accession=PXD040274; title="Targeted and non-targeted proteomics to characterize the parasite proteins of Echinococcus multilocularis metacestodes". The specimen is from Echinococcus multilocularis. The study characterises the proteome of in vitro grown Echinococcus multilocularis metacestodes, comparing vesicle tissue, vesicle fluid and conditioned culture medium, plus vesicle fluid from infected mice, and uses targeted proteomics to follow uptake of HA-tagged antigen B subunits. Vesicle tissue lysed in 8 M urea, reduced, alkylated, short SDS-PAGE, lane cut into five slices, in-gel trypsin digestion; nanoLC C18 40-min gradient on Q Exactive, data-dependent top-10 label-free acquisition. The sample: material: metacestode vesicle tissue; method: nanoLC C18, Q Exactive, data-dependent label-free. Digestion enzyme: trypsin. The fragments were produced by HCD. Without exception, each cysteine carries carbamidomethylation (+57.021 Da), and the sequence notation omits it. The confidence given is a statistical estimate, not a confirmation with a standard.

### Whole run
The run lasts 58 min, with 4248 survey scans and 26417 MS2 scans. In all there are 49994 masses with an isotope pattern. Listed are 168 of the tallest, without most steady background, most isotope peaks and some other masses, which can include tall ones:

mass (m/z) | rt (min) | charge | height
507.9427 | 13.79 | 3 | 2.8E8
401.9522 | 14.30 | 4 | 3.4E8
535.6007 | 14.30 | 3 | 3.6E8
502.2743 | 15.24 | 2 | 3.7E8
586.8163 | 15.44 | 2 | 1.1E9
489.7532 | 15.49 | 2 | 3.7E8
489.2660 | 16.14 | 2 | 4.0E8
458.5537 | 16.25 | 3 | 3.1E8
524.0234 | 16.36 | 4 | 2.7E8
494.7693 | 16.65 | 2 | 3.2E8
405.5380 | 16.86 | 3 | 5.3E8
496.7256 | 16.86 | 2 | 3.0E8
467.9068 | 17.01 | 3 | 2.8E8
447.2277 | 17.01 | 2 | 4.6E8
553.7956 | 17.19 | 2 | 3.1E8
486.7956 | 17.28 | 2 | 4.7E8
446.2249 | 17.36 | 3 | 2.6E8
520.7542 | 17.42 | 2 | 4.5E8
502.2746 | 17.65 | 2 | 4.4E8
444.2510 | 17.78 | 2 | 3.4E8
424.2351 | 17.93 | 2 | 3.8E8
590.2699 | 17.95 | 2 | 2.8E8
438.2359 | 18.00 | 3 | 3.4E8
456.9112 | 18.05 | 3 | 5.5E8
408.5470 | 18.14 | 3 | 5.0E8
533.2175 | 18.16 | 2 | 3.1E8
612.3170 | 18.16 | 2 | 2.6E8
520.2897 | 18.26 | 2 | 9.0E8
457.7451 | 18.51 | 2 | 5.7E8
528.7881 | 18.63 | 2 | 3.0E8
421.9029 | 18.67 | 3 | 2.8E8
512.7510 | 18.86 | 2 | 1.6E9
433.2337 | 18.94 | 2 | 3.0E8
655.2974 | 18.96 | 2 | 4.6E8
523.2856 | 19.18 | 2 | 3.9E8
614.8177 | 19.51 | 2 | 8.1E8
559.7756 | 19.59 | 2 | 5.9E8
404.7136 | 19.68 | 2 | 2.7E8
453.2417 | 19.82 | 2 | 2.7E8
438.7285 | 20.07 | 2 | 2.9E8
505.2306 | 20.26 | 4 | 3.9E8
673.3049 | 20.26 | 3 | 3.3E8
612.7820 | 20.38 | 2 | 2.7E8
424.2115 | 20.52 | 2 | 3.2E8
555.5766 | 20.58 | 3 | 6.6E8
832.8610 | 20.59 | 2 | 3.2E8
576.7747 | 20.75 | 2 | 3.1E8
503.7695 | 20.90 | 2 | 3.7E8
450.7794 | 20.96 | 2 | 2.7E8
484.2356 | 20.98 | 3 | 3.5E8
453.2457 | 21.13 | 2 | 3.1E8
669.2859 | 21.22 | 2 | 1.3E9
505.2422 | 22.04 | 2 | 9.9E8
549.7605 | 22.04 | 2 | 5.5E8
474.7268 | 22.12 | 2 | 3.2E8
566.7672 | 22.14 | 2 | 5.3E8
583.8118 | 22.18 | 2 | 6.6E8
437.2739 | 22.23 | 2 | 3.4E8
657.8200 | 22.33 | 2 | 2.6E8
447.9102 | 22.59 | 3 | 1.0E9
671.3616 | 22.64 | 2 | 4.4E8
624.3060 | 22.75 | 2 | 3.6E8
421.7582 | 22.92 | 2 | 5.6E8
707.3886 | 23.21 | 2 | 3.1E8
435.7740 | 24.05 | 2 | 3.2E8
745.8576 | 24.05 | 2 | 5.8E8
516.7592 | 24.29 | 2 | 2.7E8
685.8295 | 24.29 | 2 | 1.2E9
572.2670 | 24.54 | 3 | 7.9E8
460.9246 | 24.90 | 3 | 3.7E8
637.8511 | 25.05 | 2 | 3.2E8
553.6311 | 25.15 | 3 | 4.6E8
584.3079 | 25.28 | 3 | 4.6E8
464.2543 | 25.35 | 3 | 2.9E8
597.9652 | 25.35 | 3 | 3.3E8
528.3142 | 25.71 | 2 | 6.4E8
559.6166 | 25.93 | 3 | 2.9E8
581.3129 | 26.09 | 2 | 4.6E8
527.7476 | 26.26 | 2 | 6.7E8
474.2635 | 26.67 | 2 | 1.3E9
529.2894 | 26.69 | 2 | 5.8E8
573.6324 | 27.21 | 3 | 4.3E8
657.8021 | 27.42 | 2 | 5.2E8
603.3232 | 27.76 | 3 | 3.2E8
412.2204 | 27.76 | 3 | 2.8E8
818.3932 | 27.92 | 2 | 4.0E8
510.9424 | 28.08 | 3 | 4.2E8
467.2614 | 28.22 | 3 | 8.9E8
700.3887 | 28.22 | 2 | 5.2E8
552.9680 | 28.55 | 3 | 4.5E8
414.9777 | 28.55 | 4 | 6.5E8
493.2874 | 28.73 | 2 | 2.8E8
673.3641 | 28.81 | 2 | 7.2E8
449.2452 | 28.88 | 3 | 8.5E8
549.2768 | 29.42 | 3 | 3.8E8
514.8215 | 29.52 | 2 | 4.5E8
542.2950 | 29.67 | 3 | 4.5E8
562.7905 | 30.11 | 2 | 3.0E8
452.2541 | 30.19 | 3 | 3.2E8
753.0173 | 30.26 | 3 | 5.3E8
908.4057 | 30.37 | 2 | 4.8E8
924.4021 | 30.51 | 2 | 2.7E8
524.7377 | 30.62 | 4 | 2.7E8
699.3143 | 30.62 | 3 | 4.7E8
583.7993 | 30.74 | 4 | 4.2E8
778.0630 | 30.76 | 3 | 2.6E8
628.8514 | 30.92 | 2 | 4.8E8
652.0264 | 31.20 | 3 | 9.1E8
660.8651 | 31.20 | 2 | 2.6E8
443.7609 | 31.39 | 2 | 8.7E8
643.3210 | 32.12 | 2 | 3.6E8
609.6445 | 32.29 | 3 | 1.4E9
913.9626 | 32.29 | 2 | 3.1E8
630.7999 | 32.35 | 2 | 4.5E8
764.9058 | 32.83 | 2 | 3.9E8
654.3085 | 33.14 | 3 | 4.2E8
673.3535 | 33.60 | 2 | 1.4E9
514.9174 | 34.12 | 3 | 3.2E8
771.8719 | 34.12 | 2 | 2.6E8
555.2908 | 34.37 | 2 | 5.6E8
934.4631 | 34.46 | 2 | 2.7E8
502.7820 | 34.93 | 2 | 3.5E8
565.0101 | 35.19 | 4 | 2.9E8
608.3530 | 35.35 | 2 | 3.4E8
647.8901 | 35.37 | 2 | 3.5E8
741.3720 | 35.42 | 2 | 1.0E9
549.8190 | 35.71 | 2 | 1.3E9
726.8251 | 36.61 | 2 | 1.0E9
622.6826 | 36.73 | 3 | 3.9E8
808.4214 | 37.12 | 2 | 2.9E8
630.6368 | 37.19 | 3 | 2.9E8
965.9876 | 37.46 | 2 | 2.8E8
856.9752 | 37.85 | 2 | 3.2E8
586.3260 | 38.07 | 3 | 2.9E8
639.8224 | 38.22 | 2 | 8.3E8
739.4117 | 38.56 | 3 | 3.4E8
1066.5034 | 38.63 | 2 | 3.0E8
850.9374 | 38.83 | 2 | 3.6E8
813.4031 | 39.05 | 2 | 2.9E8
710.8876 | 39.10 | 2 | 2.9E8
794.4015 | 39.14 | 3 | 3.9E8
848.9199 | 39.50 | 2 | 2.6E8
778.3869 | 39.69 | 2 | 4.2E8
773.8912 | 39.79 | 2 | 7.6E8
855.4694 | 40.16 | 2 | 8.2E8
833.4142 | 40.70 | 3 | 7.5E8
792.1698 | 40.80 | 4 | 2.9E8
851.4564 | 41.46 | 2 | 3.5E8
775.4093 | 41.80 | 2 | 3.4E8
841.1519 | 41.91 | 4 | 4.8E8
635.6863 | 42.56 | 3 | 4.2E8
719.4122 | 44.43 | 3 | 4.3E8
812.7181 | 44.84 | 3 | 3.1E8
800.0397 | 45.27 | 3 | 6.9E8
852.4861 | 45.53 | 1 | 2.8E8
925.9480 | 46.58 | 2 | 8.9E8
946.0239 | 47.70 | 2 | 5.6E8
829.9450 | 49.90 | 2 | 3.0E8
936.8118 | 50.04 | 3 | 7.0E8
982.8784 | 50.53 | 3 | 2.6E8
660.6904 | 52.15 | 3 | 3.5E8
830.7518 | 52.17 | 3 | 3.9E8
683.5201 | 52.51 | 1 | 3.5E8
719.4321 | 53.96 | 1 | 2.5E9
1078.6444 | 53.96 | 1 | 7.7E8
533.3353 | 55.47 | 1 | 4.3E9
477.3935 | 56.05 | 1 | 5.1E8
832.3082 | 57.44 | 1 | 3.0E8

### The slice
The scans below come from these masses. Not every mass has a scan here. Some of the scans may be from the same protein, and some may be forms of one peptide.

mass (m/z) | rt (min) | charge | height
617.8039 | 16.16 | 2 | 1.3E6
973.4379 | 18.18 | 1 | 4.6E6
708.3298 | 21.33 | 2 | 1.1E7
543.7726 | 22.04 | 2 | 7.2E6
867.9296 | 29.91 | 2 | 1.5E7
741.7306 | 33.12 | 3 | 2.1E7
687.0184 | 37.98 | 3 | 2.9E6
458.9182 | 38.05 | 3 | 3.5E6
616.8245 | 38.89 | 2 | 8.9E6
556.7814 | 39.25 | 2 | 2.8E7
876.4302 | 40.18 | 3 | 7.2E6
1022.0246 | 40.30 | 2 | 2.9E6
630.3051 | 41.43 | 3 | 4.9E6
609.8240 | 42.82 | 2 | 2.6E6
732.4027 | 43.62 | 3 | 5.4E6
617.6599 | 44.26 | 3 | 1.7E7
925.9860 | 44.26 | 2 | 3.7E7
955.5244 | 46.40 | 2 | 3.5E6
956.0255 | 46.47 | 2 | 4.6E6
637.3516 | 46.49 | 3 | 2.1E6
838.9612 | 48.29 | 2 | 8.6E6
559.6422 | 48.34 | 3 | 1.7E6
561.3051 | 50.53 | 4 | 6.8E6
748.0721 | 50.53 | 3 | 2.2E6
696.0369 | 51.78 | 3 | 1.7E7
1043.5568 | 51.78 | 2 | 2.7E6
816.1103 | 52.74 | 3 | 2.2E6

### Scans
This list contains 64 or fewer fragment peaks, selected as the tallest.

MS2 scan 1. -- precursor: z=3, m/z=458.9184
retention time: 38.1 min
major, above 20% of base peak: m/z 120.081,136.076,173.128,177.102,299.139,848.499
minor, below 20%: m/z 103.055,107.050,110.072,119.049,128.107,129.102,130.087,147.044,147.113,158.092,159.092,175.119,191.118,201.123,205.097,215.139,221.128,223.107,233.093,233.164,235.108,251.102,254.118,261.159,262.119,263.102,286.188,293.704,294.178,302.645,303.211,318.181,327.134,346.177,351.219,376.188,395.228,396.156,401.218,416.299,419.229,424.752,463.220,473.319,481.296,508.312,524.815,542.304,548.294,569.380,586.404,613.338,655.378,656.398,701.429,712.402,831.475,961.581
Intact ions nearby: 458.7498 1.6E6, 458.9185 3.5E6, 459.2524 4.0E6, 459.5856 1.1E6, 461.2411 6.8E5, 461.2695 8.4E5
Possible identities:
1. YYSIFDLGLKR | 0.99
Identified fragments:
175.119  y1
303.211  y2
416.299  y3
473.319  y4
586.404  y5
293.704  y5²⁺
701.429  y6
351.219  y6²⁺
848.499  y7
424.752  y7²⁺
961.581  y8
481.296  y8²⁺
524.815  y9²⁺
327.134  b2
158.092  y1-NH3
286.188  y2-NH3
569.380  y5-NH3
831.475  y7-NH3
396.156  b3-H2O
299.139  a2
173.128  SI-CO internal
201.123  SI internal
223.107  YS-CO internal
233.093  YS-H2O internal
233.164  IF-CO internal
235.108  FD-CO internal
251.102  YS internal
261.159  IF internal
263.102  FD internal
376.188  IFD internal
463.220  SIFD internal
120.081  immonium F
136.076  immonium Y

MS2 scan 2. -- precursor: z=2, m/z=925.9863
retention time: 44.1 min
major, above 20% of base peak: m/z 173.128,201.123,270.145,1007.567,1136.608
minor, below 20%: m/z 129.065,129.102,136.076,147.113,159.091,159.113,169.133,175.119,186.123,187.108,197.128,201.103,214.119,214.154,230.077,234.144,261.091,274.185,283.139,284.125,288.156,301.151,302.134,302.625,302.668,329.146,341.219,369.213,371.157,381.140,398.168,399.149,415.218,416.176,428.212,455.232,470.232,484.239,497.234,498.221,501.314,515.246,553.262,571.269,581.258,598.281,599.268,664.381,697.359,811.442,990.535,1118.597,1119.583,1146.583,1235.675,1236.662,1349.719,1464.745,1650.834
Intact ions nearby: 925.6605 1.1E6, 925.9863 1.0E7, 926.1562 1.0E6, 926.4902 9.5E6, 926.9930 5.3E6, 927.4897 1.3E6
Possible identities:
1. SISVDNVEPVFYNLVR | 0.99
Identified fragments:
175.119  y1
274.185  y2
501.314  y4
664.381  y5
811.442  y6
1007.567  y8
1136.608  y9
1235.675  y10
1349.719  y11
1464.745  y12
1650.834  y14
201.123  b2
288.156  b3
990.535  y8-NH3
1118.597  y9-H2O
1119.583  y9-NH3
270.145  b3-H2O
369.213  b4-H2O
484.239  b5-H2O
598.281  b6-H2O
599.268  b6-NH3
173.128  a2
159.113  SV-CO internal
169.133  PV-CO internal
186.123  NV-CO internal
187.108  SV internal
197.128  PV internal
214.119  NV internal
230.077  DN internal
284.125  SVD-H2O internal
302.134  SVD internal
329.146  VDN internal
415.218  ISVD internal
416.176  SVDN internal
428.212  VDNV internal
136.076  immonium Y

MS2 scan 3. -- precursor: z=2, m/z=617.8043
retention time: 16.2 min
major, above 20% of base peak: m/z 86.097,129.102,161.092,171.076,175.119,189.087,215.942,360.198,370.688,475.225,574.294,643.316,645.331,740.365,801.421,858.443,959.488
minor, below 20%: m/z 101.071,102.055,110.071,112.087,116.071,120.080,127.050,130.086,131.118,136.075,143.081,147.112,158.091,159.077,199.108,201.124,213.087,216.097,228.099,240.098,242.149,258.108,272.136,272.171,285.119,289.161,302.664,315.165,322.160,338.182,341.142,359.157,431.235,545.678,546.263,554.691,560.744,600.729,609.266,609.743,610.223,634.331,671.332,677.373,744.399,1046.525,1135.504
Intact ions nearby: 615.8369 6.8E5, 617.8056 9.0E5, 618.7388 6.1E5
Possible identities:
1. TSSTGGVAVDANR | 0.99
Identified fragments:
175.119  y1
289.161  y2
360.198  y3
475.225  y4
574.294  y5
645.331  y6
744.399  y7
801.421  y8
858.443  y9
959.488  y10
1046.525  y11
189.087  b2
158.091  y1-NH3
272.136  y2-NH3
171.076  b2-H2O
258.108  b3-H2O
359.157  b4-H2O
161.092  a2
159.077  TG internal
216.097  TGG internal
315.165  TGGV internal
112.087  immonium R-NH3

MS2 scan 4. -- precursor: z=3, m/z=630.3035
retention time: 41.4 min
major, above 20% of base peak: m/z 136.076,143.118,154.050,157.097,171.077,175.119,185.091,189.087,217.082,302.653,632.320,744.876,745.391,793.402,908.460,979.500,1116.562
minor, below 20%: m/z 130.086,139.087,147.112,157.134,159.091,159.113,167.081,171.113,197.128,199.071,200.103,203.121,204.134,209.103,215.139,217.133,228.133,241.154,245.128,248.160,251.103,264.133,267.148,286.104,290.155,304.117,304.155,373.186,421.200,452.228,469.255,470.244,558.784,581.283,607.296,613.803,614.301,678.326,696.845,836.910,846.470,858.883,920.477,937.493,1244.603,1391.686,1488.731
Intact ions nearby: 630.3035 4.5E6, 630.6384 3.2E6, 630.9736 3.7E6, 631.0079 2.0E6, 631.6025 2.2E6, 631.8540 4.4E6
Possible identities:
1. SESPPFQHAYLYFFR | 0.99
Identified fragments:
175.119  y1
469.255  y3
632.320  y4
745.391  y5
908.460  y6
979.500  y7
1116.562  y8
558.784  y8²⁺
1244.603  y9
1391.686  y10
1488.731  y11
744.876  y11²⁺
793.402  y12²⁺
836.910  y13²⁺
217.082  b2
304.117  b3
452.228  y3-NH3
614.301  y9-NH3²⁺
199.071  b2-H2O
286.104  b3-H2O
189.087  a2
157.097  SP-CO internal
167.081  SP-H2O internal
185.091  SP internal
209.103  HA internal
217.133  PF-CO internal
245.128  PF internal
373.186  PFQ internal
581.283  PFQHA internal
607.296  PPFQH internal
136.076  immonium Y

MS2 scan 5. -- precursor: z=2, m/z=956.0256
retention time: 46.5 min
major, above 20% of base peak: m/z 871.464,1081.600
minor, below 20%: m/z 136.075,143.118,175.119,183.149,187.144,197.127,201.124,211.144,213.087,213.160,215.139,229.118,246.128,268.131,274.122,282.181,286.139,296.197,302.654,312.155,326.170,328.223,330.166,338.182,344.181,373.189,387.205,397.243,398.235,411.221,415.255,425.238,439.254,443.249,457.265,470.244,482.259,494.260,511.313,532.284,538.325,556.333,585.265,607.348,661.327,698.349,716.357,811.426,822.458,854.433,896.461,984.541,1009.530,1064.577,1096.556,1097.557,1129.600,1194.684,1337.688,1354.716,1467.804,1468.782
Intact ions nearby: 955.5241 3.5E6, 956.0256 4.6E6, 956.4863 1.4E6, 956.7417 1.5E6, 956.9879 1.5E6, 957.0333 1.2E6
Possible identities:
1. VETILCLPIPLEAATNR at M+1 | 0.99
Identified fragments:
175.119  y1
532.284  y5
661.327  y6
871.464  y8
984.541  y9
1081.600  y10
1194.684  y11
1354.716  y12
1467.804  y13
229.118  b2
330.166  b3
443.249  b4
556.333  b5
716.357  b6
854.433  y8-NH3
1064.577  y10-NH3
1337.688  y12-NH3
312.155  b3-H2O
425.238  b4-H2O
538.325  b5-H2O
698.349  b6-H2O
201.124  a2
415.255  a4
183.149  LP-CO internal
187.144  TI-CO internal
197.127  TI-H2O internal
211.144  LP internal
215.139  TI internal
246.128  LC-CO internal
274.122  LC internal
326.170  ETI-H2O internal
328.223  TIL internal
344.181  ETI internal
387.205  ILC internal
411.221  PLEA internal
457.265  ETIL internal
482.259  PLEAA internal

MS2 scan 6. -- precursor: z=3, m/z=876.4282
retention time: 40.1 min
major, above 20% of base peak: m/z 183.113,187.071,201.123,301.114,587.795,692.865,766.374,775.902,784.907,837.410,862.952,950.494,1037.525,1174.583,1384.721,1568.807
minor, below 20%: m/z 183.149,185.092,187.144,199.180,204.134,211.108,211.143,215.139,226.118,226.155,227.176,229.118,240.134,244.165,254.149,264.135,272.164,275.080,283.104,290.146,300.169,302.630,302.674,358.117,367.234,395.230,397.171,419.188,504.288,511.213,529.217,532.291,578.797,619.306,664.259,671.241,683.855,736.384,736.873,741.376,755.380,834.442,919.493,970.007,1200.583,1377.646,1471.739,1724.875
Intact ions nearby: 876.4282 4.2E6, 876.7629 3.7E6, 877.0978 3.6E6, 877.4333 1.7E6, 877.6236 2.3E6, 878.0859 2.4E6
Possible identities:
1. EVGENCTIGVPSPLHSLAFTVEDR | 0.99
Identified fragments:
290.146  y2
419.188  y3
619.306  y5
766.374  y6
837.410  y7
950.494  y8
1037.525  y9
1174.583  y10
587.795  y10²⁺
1384.721  y12
692.865  y12²⁺
736.384  y13²⁺
1568.807  y14
784.907  y14²⁺
834.442  y15²⁺
862.952  y16²⁺
919.493  y17²⁺
229.118  b2
683.855  y12-H2O²⁺
775.902  y14-H2O²⁺
211.108  b2-H2O
397.171  b4-H2O
511.213  b5-H2O
671.241  b6-H2O
201.123  a2
183.149  PL-CO internal
185.092  PS internal
187.071  GE internal
187.144  TI-CO internal
211.143  PL internal
215.139  TI internal
254.149  GVP internal
275.080  NC internal
283.104  GEN-H2O internal
301.114  GEN internal
367.234  IGVP internal
395.230  PSPL internal
532.291  PSPLH internal

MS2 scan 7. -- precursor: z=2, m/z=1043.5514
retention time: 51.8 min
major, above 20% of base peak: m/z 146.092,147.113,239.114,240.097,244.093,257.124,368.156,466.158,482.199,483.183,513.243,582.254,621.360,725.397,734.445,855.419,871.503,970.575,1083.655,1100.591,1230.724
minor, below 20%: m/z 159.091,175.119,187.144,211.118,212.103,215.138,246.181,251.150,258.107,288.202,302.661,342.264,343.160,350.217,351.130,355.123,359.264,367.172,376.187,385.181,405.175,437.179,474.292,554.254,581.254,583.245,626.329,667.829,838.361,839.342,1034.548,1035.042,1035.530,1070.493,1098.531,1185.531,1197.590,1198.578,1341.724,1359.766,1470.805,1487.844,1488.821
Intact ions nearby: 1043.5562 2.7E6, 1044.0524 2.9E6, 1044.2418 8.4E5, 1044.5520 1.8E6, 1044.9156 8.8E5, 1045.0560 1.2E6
Possible identities:
1. QQQDVQEFLVHLFDLVK | 0.99
Identified fragments:
147.113  y1
246.181  y2
359.264  y3
474.292  y4
621.360  y5
734.445  y6
871.503  y7
970.575  y8
1083.655  y9
1230.724  y10
1359.766  y11
257.124  b2
385.181  b3
1470.805  y12-NH3
239.114  b2-H2O
240.097  b2-NH3
367.172  b3-H2O
368.156  b3-NH3
482.199  b4-H2O
483.183  b4-NH3
582.254  b5-NH3
838.361  b7-H2O
1098.531  b9-H2O
1197.590  b10-H2O
1198.578  b10-NH3
667.829  b11-H2O²⁺
855.419  b14-H2O²⁺
1034.548  p-H2O²⁺
1035.042  p-NH3²⁺
244.093  QD internal
251.150  HL internal
258.107  QE internal
343.160  QDV internal
350.217  LVH internal
376.187  LFD internal
405.175  QEF internal
513.243  HLFD internal

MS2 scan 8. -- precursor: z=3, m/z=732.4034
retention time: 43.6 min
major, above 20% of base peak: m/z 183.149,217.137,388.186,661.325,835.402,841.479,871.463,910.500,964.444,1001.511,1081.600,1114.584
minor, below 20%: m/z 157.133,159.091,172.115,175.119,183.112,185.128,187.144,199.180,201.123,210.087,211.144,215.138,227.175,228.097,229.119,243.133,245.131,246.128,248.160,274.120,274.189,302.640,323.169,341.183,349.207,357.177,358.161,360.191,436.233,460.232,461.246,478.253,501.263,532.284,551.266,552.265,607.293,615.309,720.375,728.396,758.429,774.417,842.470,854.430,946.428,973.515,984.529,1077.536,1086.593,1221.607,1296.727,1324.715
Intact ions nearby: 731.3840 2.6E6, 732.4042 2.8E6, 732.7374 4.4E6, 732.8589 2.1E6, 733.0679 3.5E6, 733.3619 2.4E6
Possible identities:
1. ERVETILCLPIPLEAATNR | 0.99
Identified fragments:
175.119  y1
461.246  y4
532.284  y5
661.325  y6
774.417  y7
871.463  y8
436.233  y8²⁺
1081.600  y10
615.309  b5
728.396  b6
841.479  b7
1001.511  b8
501.263  b8²⁺
1114.584  b9
1324.715  b11
854.430  y8-NH3
973.515  a8
1086.593  a9
1296.727  a11
183.149  LP-CO internal
187.144  TI-CO internal
199.180  IL-CO internal
201.123  VE-CO internal
211.144  LP internal
215.138  TI internal
227.175  IL internal
229.119  VE internal
243.133  LE internal
246.128  LC-CO internal
274.120  LC internal

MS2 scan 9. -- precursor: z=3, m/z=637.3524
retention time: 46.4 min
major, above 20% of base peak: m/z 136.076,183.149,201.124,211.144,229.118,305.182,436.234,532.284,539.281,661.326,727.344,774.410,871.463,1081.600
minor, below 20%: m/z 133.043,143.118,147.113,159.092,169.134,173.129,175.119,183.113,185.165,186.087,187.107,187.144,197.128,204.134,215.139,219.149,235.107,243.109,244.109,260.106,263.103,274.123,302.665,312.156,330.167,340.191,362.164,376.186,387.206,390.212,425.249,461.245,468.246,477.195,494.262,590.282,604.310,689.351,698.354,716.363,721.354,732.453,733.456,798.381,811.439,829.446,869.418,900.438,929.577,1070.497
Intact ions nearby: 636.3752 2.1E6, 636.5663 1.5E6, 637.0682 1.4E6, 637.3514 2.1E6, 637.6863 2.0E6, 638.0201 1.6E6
Against scan 8, the neutral mass is about 285.15 Da lighter. Recurring here: that scan's y1, y4, y5, y6, y7, y8, y8²⁺ and y10. Moved by the same mass: that scan's b8 to 716.363 (b6 here), b9 to 829.446 (b7 here).
Possible identities:
1. VETILCLPIPLEAATNR | 0.99
Identified fragments:
175.119  y1
390.212  y3
461.245  y4
532.284  y5
661.326  y6
774.410  y7
871.463  y8
436.234  y8²⁺
1081.600  y10
229.118  b2
330.167  b3
716.363  b6
829.446  b7
312.156  b3-H2O
698.354  b6-H2O
811.439  b7-H2O
201.124  a2
387.206  ILC internal
133.043  immonium C(cam)

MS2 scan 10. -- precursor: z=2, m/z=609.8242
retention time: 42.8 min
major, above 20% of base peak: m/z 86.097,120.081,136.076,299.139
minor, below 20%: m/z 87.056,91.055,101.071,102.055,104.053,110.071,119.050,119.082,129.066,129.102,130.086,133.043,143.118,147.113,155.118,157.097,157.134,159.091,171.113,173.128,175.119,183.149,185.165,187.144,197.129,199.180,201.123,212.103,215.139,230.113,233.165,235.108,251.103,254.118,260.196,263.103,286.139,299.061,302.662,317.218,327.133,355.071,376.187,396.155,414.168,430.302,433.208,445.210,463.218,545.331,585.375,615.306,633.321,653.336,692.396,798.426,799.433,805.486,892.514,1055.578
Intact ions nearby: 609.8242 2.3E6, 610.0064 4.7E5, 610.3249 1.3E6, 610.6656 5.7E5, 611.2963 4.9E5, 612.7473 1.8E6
Against scan 1, the neutral mass is about 156.10 Da lighter. Shared peaks include scan 1's b2. Shifted by that mass: that scan's y2 to 147.113 (y1 here), y3 to 260.196 (y2 here), y4 to 317.218 (y3 here), y5 to 430.302 (y4 here), y6 to 545.331 (y5 here).
Possible identities:
1. YYSIFDLGLK | 0.99
Identified fragments:
147.113  y1
260.196  y2
317.218  y3
430.302  y4
545.331  y5
692.396  y6
805.486  y7
892.514  y8
1055.578  y9
327.133  b2
414.168  b3
129.102  y1-H2O
130.086  y1-NH3
396.155  b3-H2O
299.139  a2
143.118  LG-CO internal
171.113  LG internal
173.128  SI-CO internal
201.123  SI internal
235.108  FD-CO internal
251.103  YS internal
263.103  FD internal
286.139  DLG internal
376.187  IFD internal
433.208  FDLG internal
463.218  SIFD internal
86.097  immonium L/I
120.081  immonium F
136.076  immonium Y

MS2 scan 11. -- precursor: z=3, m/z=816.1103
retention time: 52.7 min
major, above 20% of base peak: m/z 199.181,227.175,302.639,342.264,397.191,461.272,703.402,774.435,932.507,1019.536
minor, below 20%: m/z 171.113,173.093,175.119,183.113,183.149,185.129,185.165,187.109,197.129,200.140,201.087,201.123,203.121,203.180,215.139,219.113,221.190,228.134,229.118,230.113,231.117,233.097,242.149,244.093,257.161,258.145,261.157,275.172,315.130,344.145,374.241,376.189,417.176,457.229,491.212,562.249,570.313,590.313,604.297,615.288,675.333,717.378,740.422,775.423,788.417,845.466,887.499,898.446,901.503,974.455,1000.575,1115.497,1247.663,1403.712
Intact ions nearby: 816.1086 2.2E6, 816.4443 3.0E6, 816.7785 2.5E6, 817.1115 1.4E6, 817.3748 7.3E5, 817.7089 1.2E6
Possible identities:
1. ILIDDLFAVAENLSSAALESVQK | 0.99
Identified fragments:
275.172  y2
374.241  y3
461.272  y4
590.313  y5
703.402  y6
774.435  y7
845.466  y8
932.507  y9
1019.536  y10
227.175  b2
570.313  b5
901.503  b8
1000.575  b9
257.161  y2-H2O
258.145  y2-NH3
199.181  a2
230.113  SAA internal
242.149  AVA internal
315.130  AEN internal
344.145  IDD internal
376.189  DLF internal
457.229  LIDD internal
491.212  DDLF internal

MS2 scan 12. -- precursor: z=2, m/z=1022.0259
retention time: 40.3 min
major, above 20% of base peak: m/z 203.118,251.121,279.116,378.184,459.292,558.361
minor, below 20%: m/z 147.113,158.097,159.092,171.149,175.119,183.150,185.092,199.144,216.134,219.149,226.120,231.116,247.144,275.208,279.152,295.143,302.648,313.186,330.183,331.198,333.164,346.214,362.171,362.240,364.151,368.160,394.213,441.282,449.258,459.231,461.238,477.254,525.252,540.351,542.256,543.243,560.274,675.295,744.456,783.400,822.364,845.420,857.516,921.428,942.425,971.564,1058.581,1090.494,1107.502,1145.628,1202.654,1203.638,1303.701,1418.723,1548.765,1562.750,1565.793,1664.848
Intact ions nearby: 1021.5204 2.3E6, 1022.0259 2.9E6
Possible identities:
1. FMVVFDTGSSNLWVPSKK at M+1 | 0.99
Identified fragments:
147.113  y1
275.208  y2
362.240  y3
459.292  y4
558.361  y5
857.516  y7
971.564  y8
1145.628  y10
1202.654  y11
1303.701  y12
1418.723  y13
1565.793  y14
783.400  y14²⁺
1664.848  y15
279.116  b2
378.184  b3
477.254  b4
441.282  y4-H2O
540.351  y5-H2O
1548.765  y14-NH3
251.121  a2
449.258  a4
171.149  VV-CO internal
185.092  PS internal
199.144  VV internal
216.134  SK internal
219.149  VF-CO internal
231.116  MV internal
247.144  VF internal
313.186  PSK internal
330.183  MVV internal
346.214  VVF internal
362.171  VFD internal
364.151  FDT internal
461.238  VVFD internal
159.092  immonium W

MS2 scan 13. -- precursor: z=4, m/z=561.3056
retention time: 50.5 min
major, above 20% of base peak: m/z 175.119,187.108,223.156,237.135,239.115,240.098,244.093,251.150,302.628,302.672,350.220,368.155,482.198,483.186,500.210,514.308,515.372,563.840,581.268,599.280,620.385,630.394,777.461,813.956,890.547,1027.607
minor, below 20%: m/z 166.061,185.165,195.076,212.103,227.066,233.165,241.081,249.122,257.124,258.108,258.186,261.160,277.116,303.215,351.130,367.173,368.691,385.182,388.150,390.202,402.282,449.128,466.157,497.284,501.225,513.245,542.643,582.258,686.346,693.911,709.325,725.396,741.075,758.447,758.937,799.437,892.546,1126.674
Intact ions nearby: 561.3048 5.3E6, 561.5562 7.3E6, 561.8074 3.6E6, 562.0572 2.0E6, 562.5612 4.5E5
Against scan 7, this peptide measures about 156.11 Da heavier. Recurring here: scan 7's b2 and b3. Shifted by that mass: that scan's y1 to 303.215 (y2 here), y2 to 402.282 (y3 here), y3 to 515.372 (y4 here), y4 to 630.394 (y5 here), y5 to 777.461 (y6 here).
Possible identities:
1. QQQDVQEFLVHLFDLVKR | 0.99
Identified fragments:
175.119  y1
303.215  y2
402.282  y3
515.372  y4
258.186  y4²⁺
630.394  y5
777.461  y6
890.547  y7
1027.607  y8
514.308  y8²⁺
1126.674  y9
563.840  y9²⁺
620.385  y10²⁺
693.911  y11²⁺
758.447  y12²⁺
257.124  b2
385.182  b3
500.210  b4
599.280  b5
813.956  y13-NH3²⁺
239.115  b2-H2O
240.098  b2-NH3
367.173  b3-H2O
368.155  b3-NH3
482.198  b4-H2O
483.186  b4-NH3
581.268  b5-H2O
582.258  b5-NH3
709.325  b6-H2O
223.156  HL-CO internal
233.165  FL-CO internal
237.135  VH internal
244.093  QD internal
249.122  EF-CO internal
251.150  HL internal
258.108  QE internal
261.160  FL internal
277.116  EF internal
350.220  LVH internal
390.202  EFL internal
497.284  FLVH internal
513.245  HLFD internal

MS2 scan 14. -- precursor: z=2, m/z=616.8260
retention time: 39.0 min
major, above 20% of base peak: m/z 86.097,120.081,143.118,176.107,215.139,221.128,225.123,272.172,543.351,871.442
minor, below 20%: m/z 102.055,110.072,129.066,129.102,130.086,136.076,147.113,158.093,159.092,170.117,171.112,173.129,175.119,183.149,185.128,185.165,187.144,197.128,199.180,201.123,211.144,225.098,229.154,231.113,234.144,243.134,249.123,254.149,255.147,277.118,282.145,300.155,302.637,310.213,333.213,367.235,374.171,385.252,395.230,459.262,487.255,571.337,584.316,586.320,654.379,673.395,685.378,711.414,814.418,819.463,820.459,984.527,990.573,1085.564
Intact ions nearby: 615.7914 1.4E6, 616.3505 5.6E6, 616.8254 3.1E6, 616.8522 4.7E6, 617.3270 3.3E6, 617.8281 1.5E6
Possible identities:
1. FTLGENWLPR | 0.99
Identified fragments:
175.119  y1
272.172  y2
385.252  y3
571.337  y4
685.378  y5
814.418  y6
871.442  y7
984.527  y8
1085.564  y9
249.123  b2
158.093  y1-NH3
255.147  y2-NH3
231.113  b2-H2O
221.128  a2
143.118  LG-CO internal
171.112  LG internal
183.149  LP-CO internal
187.144  TL-CO internal
197.128  TL-H2O internal
211.144  LP internal
215.139  TL internal
86.097  immonium L/I
102.055  immonium E
120.081  immonium F
159.092  immonium W
Likely also present: ELGIFEPLVSK, charge 2, m/z 616.35; its peaks: y1 147.113, y2 234.144, b2 243.134, b3 300.155, y3 333.213, y5 543.351, y7 819.463

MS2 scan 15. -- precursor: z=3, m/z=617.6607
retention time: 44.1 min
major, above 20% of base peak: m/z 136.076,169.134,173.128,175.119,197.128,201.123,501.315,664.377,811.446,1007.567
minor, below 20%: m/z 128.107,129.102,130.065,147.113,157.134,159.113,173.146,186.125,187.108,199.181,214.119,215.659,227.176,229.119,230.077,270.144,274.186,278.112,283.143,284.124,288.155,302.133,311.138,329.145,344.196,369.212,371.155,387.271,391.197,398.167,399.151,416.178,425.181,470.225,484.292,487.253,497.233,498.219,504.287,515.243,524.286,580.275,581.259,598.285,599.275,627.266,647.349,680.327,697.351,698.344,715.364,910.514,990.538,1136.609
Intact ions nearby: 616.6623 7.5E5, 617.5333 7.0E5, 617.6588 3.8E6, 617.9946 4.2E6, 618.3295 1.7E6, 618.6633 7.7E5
Same neutral mass as scan 2, at another charge and at about the same time. Recurring here: scan 2's b3, y1, y2, y4, y5, y6, y8 and y9.
Possible identities:
1. SISVDNVEPVFYNLVR | 0.99
Identified fragments:
175.119  y1
274.186  y2
387.271  y3
501.315  y4
664.377  y5
811.446  y6
910.514  y7
1007.567  y8
504.287  y8²⁺
1136.609  y9
201.123  b2
288.155  b3
715.364  b7
484.292  y4-NH3
647.349  y5-NH3
990.538  y8-NH3
270.144  b3-H2O
369.212  b4-H2O
598.285  b6-H2O
697.351  b7-H2O
173.128  a2
159.113  SV-CO internal
169.134  PV-CO internal
186.125  NV-CO internal
187.108  SV internal
197.128  PV internal
214.119  NV internal
229.119  VE internal
230.077  DN internal
278.112  YN internal
283.143  FY-CO internal
284.124  SVD-H2O internal
302.133  SVD internal
311.138  FY internal
329.145  VDN internal
344.196  PVF internal
391.197  YNL internal
416.178  SVDN internal
425.181  FYN internal
136.076  immonium Y

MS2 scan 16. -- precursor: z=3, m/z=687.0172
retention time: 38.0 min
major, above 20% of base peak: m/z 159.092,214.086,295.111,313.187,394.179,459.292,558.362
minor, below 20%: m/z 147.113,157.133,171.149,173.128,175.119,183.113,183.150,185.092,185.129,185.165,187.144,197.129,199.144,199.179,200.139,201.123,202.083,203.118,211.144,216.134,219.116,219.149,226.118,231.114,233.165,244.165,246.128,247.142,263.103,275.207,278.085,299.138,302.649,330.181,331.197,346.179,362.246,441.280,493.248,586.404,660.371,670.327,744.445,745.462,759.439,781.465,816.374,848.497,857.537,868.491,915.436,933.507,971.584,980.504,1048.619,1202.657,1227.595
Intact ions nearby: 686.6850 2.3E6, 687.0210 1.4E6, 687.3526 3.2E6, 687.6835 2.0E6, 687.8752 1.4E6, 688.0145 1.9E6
Possible identities:
1. FM(ox)VVFDTGSSNLWVPSKK at M+1 | 0.99
Identified fragments:
147.113  y1
275.207  y2
362.246  y3
459.292  y4
558.362  y5
744.445  y6
857.537  y7
971.584  y8
1202.657  y11
295.111  b2
394.179  b3
493.248  b4
441.280  y4-H2O
231.114  b2-CH4SO
330.181  b3-CH4SO
171.149  VV-CO internal
185.092  PS internal
197.129  VP internal
199.144  VV internal
202.083  SN internal
216.134  SK internal
263.103  FD internal
313.187  PSK internal
346.179  M(ox)VV internal
159.092  immonium W

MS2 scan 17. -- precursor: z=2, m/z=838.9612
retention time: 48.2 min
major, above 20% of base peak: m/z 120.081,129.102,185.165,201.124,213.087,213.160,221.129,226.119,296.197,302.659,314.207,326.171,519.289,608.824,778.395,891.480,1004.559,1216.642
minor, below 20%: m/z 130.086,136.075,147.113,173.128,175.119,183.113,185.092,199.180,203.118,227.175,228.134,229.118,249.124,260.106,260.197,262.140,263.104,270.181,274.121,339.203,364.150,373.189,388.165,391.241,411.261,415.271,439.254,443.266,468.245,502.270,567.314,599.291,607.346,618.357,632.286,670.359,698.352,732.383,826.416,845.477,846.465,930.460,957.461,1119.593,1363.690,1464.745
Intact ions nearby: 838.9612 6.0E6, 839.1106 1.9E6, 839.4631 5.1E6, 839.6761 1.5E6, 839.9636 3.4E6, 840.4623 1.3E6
Possible identities:
1. LVTFPDILCVQMLK | 0.99
Identified fragments:
147.113  y1
260.197  y2
391.241  y3
519.289  y4
618.357  y5
778.395  y6
891.480  y7
1004.559  y8
1119.593  y9
1216.642  y10
608.824  y10²⁺
1464.745  y12
213.160  b2
314.207  b3
129.102  y1-H2O
130.086  y1-NH3
502.270  y4-NH3
296.197  b3-H2O
443.266  b4-H2O
185.165  a2
173.128  VT-CO internal
183.113  VT-H2O internal
185.092  PD-CO internal
199.180  IL-CO internal
201.124  VT internal
213.087  PD internal
221.129  TF-CO internal
227.175  IL internal
228.134  VQ internal
229.118  DI internal
249.124  TF internal
260.106  CV internal
274.121  LC internal
326.171  PDI internal
373.189  LCV internal
388.165  CVQ internal
439.254  PDIL internal
698.352  PDILCV internal
120.081  immonium F

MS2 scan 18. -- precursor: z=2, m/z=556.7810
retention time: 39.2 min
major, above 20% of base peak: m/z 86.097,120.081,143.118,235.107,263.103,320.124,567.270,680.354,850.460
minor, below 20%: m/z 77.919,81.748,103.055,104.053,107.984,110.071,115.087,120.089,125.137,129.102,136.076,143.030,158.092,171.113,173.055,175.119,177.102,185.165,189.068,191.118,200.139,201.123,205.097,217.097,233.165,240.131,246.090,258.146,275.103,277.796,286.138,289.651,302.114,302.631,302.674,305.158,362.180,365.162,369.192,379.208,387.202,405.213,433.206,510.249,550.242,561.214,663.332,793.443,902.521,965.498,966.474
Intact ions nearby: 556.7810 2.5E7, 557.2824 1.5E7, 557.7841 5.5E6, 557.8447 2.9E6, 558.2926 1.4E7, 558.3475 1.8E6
Possible identities:
1. FDGILGMGFR | 0.99
Identified fragments:
175.119  y1
379.208  y3
510.249  y4
567.270  y5
680.354  y6
793.443  y7
850.460  y8
263.103  b2
320.124  b3
433.206  b4
158.092  y1-NH3
305.158  y2-NH3
362.180  y3-NH3
550.242  y5-NH3
663.332  y6-NH3
302.114  b3-H2O
235.107  a2
405.213  a4
143.118  GI-CO internal
171.113  GI internal
173.055  DG internal
177.102  GF-CO internal
189.068  GM internal
205.097  GF internal
246.090  GMG internal
286.138  DGI internal
86.097  immonium L/I
104.053  immonium M
120.081  immonium F

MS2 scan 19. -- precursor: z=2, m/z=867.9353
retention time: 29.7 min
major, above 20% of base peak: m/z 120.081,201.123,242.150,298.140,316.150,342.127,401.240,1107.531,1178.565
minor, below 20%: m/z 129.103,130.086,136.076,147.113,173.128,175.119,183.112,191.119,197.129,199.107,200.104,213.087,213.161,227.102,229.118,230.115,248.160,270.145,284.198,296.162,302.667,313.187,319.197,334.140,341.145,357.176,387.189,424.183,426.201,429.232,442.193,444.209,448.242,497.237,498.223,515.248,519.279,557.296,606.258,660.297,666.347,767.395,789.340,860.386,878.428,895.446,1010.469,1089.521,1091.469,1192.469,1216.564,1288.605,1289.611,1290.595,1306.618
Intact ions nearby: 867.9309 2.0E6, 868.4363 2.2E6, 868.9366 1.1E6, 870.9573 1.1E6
Possible identities:
1. LSDIQAPDQTFAEATK | 0.99
Identified fragments:
147.113  y1
248.160  y2
319.197  y3
448.242  y4
519.279  y5
666.347  y6
767.395  y7
895.446  y8
1010.469  y9
1107.531  y10
1178.565  y11
1306.618  y12
201.123  b2
316.150  b3
429.232  b4
557.296  b5
1216.564  b11
129.103  y1-H2O
130.086  y1-NH3
878.428  y8-NH3
497.237  y9-NH3²⁺
1089.521  y10-H2O
1288.605  y12-H2O
1289.611  y12-NH3
183.112  b2-H2O
298.140  b3-H2O
173.128  a2
401.240  a4
200.104  QA internal
213.087  PD internal
229.118  DI internal
230.115  QT internal
242.150  IQ internal
313.187  IQA internal
341.145  PDQ internal
357.176  DIQ internal
442.193  PDQT internal
444.209  SDIQ internal
660.297  PDQTFA internal
120.081  immonium F

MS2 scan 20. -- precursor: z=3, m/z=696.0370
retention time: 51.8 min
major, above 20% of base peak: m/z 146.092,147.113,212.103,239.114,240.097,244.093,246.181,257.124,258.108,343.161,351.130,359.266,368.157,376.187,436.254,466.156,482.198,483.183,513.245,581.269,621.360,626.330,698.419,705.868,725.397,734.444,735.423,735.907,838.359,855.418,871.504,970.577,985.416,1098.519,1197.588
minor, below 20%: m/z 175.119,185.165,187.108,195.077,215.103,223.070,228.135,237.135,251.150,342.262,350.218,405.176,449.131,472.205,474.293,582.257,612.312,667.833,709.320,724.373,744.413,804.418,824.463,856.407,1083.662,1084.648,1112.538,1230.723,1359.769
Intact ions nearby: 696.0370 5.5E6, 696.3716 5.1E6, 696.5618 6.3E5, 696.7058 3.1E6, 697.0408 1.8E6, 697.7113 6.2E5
Same neutral mass as scan 7, in a different charge state and at about the same time. Recurring here: that scan's y4, y5, y6, y7, y8, y9, y10 and y11.
Possible identities:
1. QQQDVQEFLVHLFDLVK | 0.99
Identified fragments:
147.113  y1
246.181  y2
359.266  y3
474.293  y4
621.360  y5
734.444  y6
871.504  y7
436.254  y7²⁺
970.577  y8
1083.662  y9
1230.723  y10
1359.769  y11
744.413  y12²⁺
257.124  b2
735.907  y12-NH3²⁺
239.114  b2-H2O
240.097  b2-NH3
368.157  b3-NH3
482.198  b4-H2O
483.183  b4-NH3
581.269  b5-H2O
582.257  b5-NH3
709.320  b6-H2O
838.359  b7-H2O
1098.519  b9-H2O
1197.588  b10-H2O
667.833  b11-H2O²⁺
724.373  b12-H2O²⁺
855.418  b14-H2O²⁺
187.108  DV-CO internal
215.103  DV internal
228.135  VQ internal
237.135  VH internal
244.093  QD internal
251.150  HL internal
258.108  QE internal
343.161  QDV internal
350.218  LVH internal
376.187  LFD internal
405.176  QEF internal
472.205  DVQE internal
513.245  HLFD internal

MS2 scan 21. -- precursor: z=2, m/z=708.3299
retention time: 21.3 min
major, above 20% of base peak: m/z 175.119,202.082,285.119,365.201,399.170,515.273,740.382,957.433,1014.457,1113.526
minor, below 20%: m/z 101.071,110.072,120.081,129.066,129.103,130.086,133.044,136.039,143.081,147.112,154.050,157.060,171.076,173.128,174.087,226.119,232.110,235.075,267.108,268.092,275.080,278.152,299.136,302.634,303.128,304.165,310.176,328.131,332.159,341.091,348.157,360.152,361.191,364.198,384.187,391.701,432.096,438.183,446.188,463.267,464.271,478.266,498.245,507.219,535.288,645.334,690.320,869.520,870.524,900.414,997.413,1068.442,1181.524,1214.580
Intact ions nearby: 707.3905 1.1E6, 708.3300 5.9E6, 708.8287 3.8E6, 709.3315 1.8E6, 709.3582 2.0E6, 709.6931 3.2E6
Possible identities:
1. NSTVGGCPQPGWR | 0.99
Identified fragments:
175.119  y1
515.273  y4
740.382  y6
900.414  y7
957.433  y8
1014.457  y9
1113.526  y10
1214.580  y11
202.082  b2
303.128  b3
498.245  y4-NH3
285.119  b3-H2O
384.187  b4-H2O
174.087  a2
226.119  PQ internal
275.080  GGC internal
101.071  immonium Q
133.044  immonium C(cam)

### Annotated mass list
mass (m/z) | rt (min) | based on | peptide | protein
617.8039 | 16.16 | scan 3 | TSSTGGVAVDANR | Integrator complex subunit 9 (A0A068YMM4)
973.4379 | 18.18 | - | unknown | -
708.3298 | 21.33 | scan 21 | NSTVGGCPQPGWR | Ubiquitin carboxyl-terminal hydrolase (A0A087VYJ9)
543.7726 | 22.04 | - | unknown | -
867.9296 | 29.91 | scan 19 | LSDIQAPDQTFAEATK | Cathepsin d lysosomal aspartyl protease (A0A068YB50)
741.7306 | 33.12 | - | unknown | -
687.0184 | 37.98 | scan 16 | FM(ox)VVFDTGSSNLWVPSKK at M+1 | Cathepsin d lysosomal aspartyl protease (A0A068YB50)
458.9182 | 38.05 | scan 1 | YYSIFDLGLKR | Cathepsin d lysosomal aspartyl protease (A0A068YB50)
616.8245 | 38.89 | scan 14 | FTLGENWLPR | Ubiquitin carboxyl-terminal hydrolase (A0A087VYJ9)
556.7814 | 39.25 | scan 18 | FDGILGMGFR | Cathepsin d lysosomal aspartyl protease (A0A068YB50)
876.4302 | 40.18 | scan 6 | EVGENCTIGVPSPLHSLAFTVEDR | Ubiquitin carboxyl-terminal hydrolase (A0A087VYJ9)
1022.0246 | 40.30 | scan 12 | FMVVFDTGSSNLWVPSKK at M+1 | Cathepsin d lysosomal aspartyl protease (A0A068YB50)
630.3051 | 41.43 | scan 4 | SESPPFQHAYLYFFR | Ubiquitin carboxyl-terminal hydrolase (A0A087VYJ9)
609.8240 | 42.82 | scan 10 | YYSIFDLGLK | Cathepsin d lysosomal aspartyl protease (A0A068YB50)
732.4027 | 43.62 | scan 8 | ERVETILCLPIPLEAATNR | Ubiquitin carboxyl-terminal hydrolase (A0A087VYJ9)
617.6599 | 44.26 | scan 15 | SISVDNVEPVFYNLVR | Cathepsin d lysosomal aspartyl protease (A0A068YB50)
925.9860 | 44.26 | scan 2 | SISVDNVEPVFYNLVR | Cathepsin d lysosomal aspartyl protease (A0A068YB50)
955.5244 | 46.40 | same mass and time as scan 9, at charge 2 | VETILCLPIPLEAATNR | Ubiquitin carboxyl-terminal hydrolase (A0A087VYJ9)
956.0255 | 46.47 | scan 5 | VETILCLPIPLEAATNR at M+1 | Ubiquitin carboxyl-terminal hydrolase (A0A087VYJ9)
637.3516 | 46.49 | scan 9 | VETILCLPIPLEAATNR | Ubiquitin carboxyl-terminal hydrolase (A0A087VYJ9)
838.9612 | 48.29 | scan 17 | LVTFPDILCVQMLK | Ubiquitin carboxyl-terminal hydrolase (A0A087VYJ9)
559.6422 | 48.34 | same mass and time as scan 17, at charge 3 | LVTFPDILCVQMLK | Ubiquitin carboxyl-terminal hydrolase (A0A087VYJ9)
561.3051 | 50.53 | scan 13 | QQQDVQEFLVHLFDLVKR | Ubiquitin carboxyl-terminal hydrolase (A0A087VYJ9)
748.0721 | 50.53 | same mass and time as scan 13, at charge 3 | QQQDVQEFLVHLFDLVKR | Ubiquitin carboxyl-terminal hydrolase (A0A087VYJ9)
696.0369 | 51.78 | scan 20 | QQQDVQEFLVHLFDLVK | Ubiquitin carboxyl-terminal hydrolase (A0A087VYJ9)
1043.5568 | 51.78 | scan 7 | QQQDVQEFLVHLFDLVK | Ubiquitin carboxyl-terminal hydrolase (A0A087VYJ9)
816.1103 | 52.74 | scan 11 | ILIDDLFAVAENLSSAALESVQK | Integrator complex subunit 9 (A0A068YMM4)

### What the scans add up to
- Scans 1, 2, 10, 12, 15, 16, 18 and 19: 6 peptides of Cathepsin d lysosomal aspartyl protease (EmuJ_000970500, A0A068YB50). These scans cover residues 81-98, 147-162, 173-198 and 368-378 of its 421 residues.
- Scans 3 and 11: 2 peptides of Integrator complex subunit 9 (EmuJ_001117600, A0A068YMM4). These scans cover residues 100-122 and 703-715 of its 825 residues.
- Scans 4, 5, 6, 7, 8, 9, 13, 14, 17, 20 and 21: 9 peptides of Ubiquitin carboxyl-terminal hydrolase (EmuJ_000095700, A0A087VYJ9). These scans cover residues 445-486, 499-517, 584-607, 618-630 and 872-886 of its 888 residues.